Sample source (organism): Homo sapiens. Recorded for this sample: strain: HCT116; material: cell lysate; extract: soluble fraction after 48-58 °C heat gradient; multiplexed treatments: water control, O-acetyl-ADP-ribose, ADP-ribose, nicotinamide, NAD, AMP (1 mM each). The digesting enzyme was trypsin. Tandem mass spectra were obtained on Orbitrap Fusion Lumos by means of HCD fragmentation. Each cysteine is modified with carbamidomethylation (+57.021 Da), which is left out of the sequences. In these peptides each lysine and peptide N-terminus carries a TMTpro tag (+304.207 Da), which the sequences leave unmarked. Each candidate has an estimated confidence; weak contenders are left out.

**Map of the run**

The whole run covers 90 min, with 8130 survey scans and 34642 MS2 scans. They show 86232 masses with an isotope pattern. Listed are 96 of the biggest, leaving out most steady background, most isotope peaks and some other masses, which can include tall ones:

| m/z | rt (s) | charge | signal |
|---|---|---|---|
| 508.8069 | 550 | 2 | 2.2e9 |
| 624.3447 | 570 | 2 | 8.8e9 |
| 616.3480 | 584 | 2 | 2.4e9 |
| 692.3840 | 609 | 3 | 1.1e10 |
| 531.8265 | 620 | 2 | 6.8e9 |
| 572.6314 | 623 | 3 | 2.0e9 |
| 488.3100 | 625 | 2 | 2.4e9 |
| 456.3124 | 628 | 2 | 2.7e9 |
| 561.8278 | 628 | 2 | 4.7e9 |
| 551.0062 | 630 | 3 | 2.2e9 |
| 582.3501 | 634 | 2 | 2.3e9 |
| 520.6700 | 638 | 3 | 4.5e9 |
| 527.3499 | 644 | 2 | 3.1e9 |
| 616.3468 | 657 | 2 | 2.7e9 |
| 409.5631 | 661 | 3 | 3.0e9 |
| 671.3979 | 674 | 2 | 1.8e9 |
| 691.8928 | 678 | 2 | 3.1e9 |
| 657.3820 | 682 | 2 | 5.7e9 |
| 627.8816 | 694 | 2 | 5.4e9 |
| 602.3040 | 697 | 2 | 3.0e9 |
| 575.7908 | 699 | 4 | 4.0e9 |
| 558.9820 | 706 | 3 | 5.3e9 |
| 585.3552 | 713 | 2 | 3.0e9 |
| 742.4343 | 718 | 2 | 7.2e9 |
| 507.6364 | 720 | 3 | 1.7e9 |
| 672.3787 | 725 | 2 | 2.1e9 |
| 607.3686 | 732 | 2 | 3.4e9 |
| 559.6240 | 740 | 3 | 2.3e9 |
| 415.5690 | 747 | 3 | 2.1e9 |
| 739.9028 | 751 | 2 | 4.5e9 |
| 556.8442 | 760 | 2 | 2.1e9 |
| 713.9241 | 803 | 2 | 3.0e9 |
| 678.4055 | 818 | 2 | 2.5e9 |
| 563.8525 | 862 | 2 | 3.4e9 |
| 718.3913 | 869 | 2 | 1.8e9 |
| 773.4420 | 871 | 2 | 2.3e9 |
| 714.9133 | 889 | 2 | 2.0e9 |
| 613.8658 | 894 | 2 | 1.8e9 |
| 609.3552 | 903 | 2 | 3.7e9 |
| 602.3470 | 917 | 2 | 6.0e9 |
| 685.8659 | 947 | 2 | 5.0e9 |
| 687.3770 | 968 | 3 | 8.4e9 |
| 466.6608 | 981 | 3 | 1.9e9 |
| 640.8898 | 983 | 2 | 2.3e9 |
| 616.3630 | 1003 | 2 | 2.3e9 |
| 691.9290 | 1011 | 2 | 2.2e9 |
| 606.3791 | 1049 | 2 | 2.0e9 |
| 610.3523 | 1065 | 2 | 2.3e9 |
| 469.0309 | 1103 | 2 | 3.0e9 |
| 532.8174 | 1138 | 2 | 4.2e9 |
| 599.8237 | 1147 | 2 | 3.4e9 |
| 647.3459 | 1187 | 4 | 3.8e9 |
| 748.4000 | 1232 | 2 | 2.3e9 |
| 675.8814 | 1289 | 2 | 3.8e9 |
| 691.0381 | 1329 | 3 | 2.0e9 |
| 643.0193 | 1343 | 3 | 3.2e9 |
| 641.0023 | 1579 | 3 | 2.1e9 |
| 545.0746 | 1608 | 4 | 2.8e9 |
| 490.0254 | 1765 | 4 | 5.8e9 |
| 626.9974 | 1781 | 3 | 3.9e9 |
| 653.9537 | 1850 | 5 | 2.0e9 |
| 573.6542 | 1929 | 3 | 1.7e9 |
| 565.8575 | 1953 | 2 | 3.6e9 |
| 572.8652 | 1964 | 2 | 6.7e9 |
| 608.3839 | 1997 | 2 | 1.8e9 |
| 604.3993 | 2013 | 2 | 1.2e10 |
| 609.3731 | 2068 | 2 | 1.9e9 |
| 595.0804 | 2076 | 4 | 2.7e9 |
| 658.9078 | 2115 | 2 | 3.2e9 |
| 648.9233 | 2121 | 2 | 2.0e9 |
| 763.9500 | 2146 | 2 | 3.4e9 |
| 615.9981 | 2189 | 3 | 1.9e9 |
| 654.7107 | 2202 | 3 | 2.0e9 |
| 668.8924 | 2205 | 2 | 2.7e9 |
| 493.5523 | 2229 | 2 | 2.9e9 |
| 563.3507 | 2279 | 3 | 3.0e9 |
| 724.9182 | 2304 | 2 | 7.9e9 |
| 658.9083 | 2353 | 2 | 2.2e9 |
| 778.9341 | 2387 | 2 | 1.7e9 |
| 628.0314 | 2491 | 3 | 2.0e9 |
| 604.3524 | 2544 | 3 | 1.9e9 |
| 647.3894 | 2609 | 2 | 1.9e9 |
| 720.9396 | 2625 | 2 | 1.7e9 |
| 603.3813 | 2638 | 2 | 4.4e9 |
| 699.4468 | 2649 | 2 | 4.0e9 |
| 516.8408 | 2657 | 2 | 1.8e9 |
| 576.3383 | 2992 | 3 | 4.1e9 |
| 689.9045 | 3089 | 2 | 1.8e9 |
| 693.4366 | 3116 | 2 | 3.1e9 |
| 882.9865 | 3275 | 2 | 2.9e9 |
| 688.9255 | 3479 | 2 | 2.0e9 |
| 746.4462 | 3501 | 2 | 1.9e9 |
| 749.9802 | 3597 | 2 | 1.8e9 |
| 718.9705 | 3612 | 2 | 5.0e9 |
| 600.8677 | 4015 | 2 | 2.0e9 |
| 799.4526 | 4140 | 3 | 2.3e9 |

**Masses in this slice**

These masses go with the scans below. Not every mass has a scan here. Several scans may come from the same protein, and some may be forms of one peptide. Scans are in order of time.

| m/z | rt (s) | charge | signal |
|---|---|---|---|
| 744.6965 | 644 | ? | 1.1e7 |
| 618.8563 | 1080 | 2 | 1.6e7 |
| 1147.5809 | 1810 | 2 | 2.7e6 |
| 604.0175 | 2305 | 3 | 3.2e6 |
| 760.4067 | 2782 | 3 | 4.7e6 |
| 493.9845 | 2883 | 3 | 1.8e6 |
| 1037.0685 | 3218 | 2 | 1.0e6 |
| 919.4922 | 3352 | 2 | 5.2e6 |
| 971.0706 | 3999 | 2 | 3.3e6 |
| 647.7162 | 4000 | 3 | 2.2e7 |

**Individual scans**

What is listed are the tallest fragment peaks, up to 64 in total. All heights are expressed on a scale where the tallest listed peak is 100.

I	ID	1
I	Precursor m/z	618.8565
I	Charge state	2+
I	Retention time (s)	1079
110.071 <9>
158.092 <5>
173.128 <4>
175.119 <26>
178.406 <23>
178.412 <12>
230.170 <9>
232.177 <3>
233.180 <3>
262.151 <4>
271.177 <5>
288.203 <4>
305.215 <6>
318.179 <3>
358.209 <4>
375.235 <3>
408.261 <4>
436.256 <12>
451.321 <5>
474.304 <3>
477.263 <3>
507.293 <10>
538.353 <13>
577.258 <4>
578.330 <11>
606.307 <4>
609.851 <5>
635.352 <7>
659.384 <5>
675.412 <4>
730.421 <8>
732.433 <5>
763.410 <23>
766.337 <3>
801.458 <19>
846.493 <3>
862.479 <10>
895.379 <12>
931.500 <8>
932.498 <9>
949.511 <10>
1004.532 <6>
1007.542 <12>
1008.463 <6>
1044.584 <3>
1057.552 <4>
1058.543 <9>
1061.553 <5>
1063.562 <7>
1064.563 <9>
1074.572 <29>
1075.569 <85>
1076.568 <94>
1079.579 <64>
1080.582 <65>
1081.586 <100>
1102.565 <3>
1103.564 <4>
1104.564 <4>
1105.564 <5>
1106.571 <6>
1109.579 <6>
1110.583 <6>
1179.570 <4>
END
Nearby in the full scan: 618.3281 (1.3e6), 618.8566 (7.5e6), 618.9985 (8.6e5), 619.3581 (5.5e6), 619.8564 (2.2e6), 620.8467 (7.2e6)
Labelled peaks:
175.119 y1 +R
288.203 y2 +I
375.235 y3 +S
474.304 y4 +V
659.384 y6 +GQ
730.421 y7 +A
801.458 y8 +A
436.256 b1 +M
507.293 b2 +A
578.330 b3 +A
635.352 b4 +G
763.410 b5 +Q
862.479 b6 +V
949.511 b7 +S
158.092 y1-NH3
271.177 y2-NH3
358.209 y3-NH3
931.500 b7-H2O
1044.584 b8-H2O
408.261 a1
609.851 parent-H2O++
305.215 cleaved tag
Leading candidate: MAAGQVSIR [99%]

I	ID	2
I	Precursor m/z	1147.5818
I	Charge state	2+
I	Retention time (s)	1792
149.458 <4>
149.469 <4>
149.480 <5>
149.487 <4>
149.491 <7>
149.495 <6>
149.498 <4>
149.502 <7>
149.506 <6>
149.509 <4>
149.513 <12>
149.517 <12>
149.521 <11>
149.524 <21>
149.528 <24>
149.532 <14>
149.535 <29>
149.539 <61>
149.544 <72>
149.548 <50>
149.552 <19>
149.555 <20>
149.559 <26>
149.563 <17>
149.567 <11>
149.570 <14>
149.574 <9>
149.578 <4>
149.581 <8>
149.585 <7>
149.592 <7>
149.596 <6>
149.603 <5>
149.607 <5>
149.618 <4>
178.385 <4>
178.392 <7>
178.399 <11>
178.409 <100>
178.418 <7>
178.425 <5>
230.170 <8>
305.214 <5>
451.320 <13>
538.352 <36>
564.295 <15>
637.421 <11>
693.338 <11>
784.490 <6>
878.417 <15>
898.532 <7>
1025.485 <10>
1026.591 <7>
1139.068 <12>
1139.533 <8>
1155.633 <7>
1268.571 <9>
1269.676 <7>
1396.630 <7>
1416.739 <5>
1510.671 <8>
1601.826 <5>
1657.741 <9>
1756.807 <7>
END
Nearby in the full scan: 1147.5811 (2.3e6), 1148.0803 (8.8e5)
Labelled peaks:
451.320 y1 +K
538.352 y2 +S
637.421 y3 +V
784.490 y4 +F
898.532 y5 +N
1026.591 y6 +Q
1155.633 y7 +E
1269.676 y8 +N
1416.739 y9 +F
1601.826 y11 +GQ
564.295 b3 +GSD
693.338 b4 +E
878.417 b6 +GQ
1025.485 b7 +F
1139.533 b8 +N
1268.571 b9 +E
1396.630 b10 +Q
1510.671 b11 +N
1657.741 b12 +F
1756.807 b13 +V
1139.068 parent-NH3++
305.214 cleaved tag
Leading candidate: GSDEGQFNEQNFVSK [99%]

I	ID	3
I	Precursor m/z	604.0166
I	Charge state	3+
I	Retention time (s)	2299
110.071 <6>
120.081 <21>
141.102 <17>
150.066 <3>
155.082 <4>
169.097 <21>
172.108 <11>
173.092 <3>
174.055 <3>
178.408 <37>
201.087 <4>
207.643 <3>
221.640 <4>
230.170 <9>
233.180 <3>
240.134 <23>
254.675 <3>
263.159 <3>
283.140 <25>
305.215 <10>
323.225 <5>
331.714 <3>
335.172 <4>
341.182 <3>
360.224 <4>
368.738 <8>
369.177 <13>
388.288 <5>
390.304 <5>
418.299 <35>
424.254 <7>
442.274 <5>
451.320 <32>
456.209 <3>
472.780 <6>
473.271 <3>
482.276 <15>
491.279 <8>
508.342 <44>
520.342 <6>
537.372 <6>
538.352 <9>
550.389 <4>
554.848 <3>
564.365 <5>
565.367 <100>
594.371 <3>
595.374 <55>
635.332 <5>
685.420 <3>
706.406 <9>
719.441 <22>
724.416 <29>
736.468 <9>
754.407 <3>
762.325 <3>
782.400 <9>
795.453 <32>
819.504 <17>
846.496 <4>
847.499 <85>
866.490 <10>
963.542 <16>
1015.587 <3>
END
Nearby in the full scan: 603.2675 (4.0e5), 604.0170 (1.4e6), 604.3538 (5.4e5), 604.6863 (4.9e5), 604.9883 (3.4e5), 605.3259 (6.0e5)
Labelled peaks:
451.320 y1 +K
508.342 y2 +G
254.675 y2++
595.374 y3 +S
724.416 y4 +E
795.453 y5 +A
866.490 y6 +A
963.542 y7 +P
482.276 y7++
418.299 b1 +L
565.367 b2 +F
719.441 b4 +PG
847.499 b5 +Q
1015.587 b7 +PA
706.406 y4-H2O
473.271 y7-H2O++
390.304 a1
537.372 a2
819.504 a5
141.102 internal PA-CO
155.082 internal PG
169.097 internal PA
173.092 internal AE-CO
201.087 internal AE
240.134 internal PAA
283.140 internal PGQ
369.177 internal PAAE
456.209 internal PAAES
120.081 imm(F)
305.215 cleaved tag
Leading candidate: LFPGQPAAESGK [99%]

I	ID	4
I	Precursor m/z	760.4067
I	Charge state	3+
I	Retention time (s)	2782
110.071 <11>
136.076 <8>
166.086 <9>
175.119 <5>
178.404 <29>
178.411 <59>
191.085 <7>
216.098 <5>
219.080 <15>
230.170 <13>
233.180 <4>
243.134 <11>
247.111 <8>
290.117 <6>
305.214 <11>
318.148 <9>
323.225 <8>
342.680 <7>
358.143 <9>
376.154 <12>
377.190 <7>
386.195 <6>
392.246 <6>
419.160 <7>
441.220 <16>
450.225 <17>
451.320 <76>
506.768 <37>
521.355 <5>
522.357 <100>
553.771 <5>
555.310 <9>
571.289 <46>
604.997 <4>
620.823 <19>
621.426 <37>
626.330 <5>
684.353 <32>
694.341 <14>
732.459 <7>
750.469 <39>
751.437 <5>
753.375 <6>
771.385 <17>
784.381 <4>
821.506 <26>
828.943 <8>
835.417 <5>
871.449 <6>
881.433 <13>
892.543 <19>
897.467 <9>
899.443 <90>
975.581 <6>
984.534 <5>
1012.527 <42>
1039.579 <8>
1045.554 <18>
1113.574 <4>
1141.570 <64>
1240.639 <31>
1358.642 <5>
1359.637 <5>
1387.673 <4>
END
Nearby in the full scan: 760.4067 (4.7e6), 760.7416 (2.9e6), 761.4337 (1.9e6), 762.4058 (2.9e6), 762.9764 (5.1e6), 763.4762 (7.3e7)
Labelled peaks:
451.320 y1 +K
522.357 y2 +A
621.426 y3 +V
750.469 y4 +E
821.506 y5 +A
892.543 y6 +A
1039.579 y7 +M[+15.9949]
392.246 b1 +S
555.310 b2 +Y
684.353 b3 +E
771.385 b4 +S
899.443 b5 +Q
1012.527 b6 +I
1141.570 b7 +E
1240.639 b8 +V
1387.673 b9 +M[+15.9949]
732.459 y4-H2O
975.581 y7-CH4SO
753.375 b4-H2O
881.433 b5-H2O
871.449 a5
984.534 a6
1113.574 a7
191.085 internal M[+15.9949]A-CO
216.098 internal SQ
219.080 internal M[+15.9949]A
243.134 internal IE
247.111 internal VM[+15.9949]
290.117 internal M[+15.9949]AA
318.148 internal VM[+15.9949]A
358.143 internal EVM[+15.9949]-H2O
376.154 internal EVM[+15.9949]
419.160 internal M[+15.9949]AAE
136.076 imm(Y)
305.214 cleaved tag
Leading candidate: SYESQIEVM[+15.9949]AAEVAK [99%]

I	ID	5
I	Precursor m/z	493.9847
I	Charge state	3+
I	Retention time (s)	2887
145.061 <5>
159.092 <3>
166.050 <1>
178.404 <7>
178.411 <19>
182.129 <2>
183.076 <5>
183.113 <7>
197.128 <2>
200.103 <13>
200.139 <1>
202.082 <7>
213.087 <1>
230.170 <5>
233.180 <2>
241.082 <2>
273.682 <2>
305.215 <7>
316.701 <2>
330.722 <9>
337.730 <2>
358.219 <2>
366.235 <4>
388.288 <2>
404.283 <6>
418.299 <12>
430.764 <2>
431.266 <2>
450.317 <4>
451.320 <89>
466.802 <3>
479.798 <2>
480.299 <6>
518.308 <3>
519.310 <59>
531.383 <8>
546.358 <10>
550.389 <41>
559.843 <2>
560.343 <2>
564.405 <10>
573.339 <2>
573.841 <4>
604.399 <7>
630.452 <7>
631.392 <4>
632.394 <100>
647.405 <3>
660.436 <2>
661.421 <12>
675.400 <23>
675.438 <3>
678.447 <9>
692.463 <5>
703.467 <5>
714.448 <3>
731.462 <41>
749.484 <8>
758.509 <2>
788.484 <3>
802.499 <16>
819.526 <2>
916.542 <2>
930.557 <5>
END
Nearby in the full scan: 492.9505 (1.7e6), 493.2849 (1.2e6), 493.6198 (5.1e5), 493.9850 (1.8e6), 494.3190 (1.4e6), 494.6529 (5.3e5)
Labelled peaks:
451.320 y1 +K
550.389 y2 +V
678.447 y3 +Q
749.484 y4 +A
404.283 b1 +V
519.310 b2 +D
632.394 b3 +L
731.462 b4 +V
802.499 b5 +A
930.557 b6 +Q
660.436 y3-H2O
661.421 y3-NH3
604.399 a3
703.467 a4
200.103 internal AQ
305.215 cleaved tag
Leading candidate: VDLVAQVK [99%]

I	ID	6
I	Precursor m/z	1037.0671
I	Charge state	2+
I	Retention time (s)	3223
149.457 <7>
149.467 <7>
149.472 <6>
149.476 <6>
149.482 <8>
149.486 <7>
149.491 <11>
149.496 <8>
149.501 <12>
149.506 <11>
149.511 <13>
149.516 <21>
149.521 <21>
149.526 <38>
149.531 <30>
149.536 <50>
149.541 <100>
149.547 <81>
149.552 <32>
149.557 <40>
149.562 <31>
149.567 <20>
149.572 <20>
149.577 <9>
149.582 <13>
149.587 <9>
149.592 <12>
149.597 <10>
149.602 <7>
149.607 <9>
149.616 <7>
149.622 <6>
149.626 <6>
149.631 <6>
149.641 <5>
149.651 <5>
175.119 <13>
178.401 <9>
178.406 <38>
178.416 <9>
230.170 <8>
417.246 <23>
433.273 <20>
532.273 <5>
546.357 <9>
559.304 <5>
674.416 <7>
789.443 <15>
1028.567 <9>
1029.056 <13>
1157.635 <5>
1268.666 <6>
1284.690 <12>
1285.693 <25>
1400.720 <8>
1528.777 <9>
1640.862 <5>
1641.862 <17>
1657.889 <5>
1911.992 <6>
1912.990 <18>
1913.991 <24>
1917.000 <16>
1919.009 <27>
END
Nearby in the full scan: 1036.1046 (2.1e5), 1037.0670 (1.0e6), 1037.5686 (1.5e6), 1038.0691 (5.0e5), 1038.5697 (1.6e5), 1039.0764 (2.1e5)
Labelled peaks:
175.119 y1 +R
417.246 y3 +LE
532.273 y4 +D
1028.567 y9
1284.690 y11 +QQ
1640.862 y14 +LQD
433.273 b1 +Q
546.357 b2 +L
674.416 b3 +Q
789.443 b4 +D
Leading candidate: QLQDQQAAQILDLER [90%]

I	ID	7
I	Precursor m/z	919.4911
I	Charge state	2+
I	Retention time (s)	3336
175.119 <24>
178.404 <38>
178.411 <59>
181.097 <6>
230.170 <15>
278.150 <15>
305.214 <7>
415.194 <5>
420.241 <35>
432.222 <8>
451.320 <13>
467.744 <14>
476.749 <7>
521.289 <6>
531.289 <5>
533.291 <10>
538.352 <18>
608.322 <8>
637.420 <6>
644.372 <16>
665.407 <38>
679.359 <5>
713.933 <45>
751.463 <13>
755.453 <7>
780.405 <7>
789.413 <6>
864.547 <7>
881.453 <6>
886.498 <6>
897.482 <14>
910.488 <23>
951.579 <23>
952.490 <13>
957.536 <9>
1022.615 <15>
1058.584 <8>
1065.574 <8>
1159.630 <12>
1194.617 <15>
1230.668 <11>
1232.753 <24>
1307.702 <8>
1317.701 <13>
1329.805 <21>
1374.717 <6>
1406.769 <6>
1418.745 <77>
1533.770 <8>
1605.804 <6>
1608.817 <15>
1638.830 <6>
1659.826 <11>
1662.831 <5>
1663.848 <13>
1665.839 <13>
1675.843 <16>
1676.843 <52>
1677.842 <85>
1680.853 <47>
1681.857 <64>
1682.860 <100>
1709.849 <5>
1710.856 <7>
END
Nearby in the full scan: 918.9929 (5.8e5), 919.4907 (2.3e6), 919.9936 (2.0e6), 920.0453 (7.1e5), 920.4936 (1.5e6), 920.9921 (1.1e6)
Labelled peaks:
175.119 y1 +R
432.222 y4 +AGE
531.289 y5 +V
644.372 y6 +L
886.498 y8 +LE
957.536 y9 +A
1058.584 y10 +T
1159.630 y11 +T
1230.668 y12 +A
1317.701 y13 +S
1418.745 y14 +T
420.241 b1 +D
521.289 b2 +T
608.322 b3 +S
679.359 b4 +A
780.405 b5 +T
881.453 b6 +T
952.490 b7 +A
1065.574 b8 +L
1194.617 b9 +E
1307.702 b10 +L
1406.769 b11 +V
415.194 y4-NH3
910.488 parent-H2O++
305.214 cleaved tag
Leading candidate: DTSATTALELVAGER [99%]

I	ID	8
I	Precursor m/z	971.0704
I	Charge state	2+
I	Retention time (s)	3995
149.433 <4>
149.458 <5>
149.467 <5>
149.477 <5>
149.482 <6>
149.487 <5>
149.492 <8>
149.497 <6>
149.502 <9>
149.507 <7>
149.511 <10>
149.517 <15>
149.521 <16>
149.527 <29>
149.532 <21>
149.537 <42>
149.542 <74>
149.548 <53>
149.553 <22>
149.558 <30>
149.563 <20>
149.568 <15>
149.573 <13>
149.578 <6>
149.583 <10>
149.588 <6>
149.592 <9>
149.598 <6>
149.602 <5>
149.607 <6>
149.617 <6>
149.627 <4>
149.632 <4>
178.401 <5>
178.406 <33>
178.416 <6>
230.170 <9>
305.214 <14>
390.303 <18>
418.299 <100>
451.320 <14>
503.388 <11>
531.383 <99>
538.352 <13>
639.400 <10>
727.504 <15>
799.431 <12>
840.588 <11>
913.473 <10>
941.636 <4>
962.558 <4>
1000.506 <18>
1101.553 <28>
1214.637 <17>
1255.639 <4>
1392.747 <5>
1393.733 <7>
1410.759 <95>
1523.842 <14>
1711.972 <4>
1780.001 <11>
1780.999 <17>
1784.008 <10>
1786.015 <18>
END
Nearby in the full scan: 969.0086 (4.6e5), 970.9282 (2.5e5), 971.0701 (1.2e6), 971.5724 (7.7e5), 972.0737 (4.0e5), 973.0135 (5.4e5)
Labelled peaks:
451.320 y1 +K
538.352 y2 +S
639.400 y3 +T
799.431 y4 +C
913.473 y5 +N
1000.506 y6 +S
1101.553 y7 +T
1214.637 y8 +I
1410.759 y10 +PV
1523.842 y11 +I
418.299 b1 +L
531.383 b2 +I
727.504 b4 +PV
840.588 b5 +I
941.636 b6 +T
1392.747 y10-H2O
1393.733 y10-NH3
390.303 a1
503.388 a2
962.558 parent-NH3++
305.214 cleaved tag
Leading candidate: LIPVITSNCTSK [99%]

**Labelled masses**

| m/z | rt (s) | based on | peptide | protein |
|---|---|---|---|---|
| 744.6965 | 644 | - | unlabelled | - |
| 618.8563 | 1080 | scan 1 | MAAGQVSIR | OXSM |
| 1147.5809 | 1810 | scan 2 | GSDEGQFNEQNFVSK | OXSM |
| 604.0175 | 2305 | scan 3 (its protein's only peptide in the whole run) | LFPGQPAAESGK | PTPN13 (rests on one peptide) |
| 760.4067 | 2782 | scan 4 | SYESQIEVM[+15.9949]AAEVAK | SMC2 |
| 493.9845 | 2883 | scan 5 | VDLVAQVK | PCNT |
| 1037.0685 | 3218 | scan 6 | QLQDQQAAQILDLER | PCNT |
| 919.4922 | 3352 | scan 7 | DTSATTALELVAGER | SMC2 |
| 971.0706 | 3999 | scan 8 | LIPVITSNCTSK | CLASP1 |
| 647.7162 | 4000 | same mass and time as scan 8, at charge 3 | LIPVITSNCTSK | CLASP1 |

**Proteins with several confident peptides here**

- Scans 1 and 2: 2 peptides of 3-oxoacyl-[acyl-carrier-protein] synthase, mitochondrial (OXSM, Q9NWU1). These scans cover residues 95-109 and 187-195 of its 459 residues.
- Scans 4 and 7: 2 peptides of Structural maintenance of chromosomes protein 2 (SMC2, O95347). These scans cover residues 534-548 and 849-863 of its 1197 residues.
- Scans 5 and 6: 2 peptides of Pericentrin (PCNT, O95613). These scans cover residues 798-812 and 2064-2071 of its 3336 residues.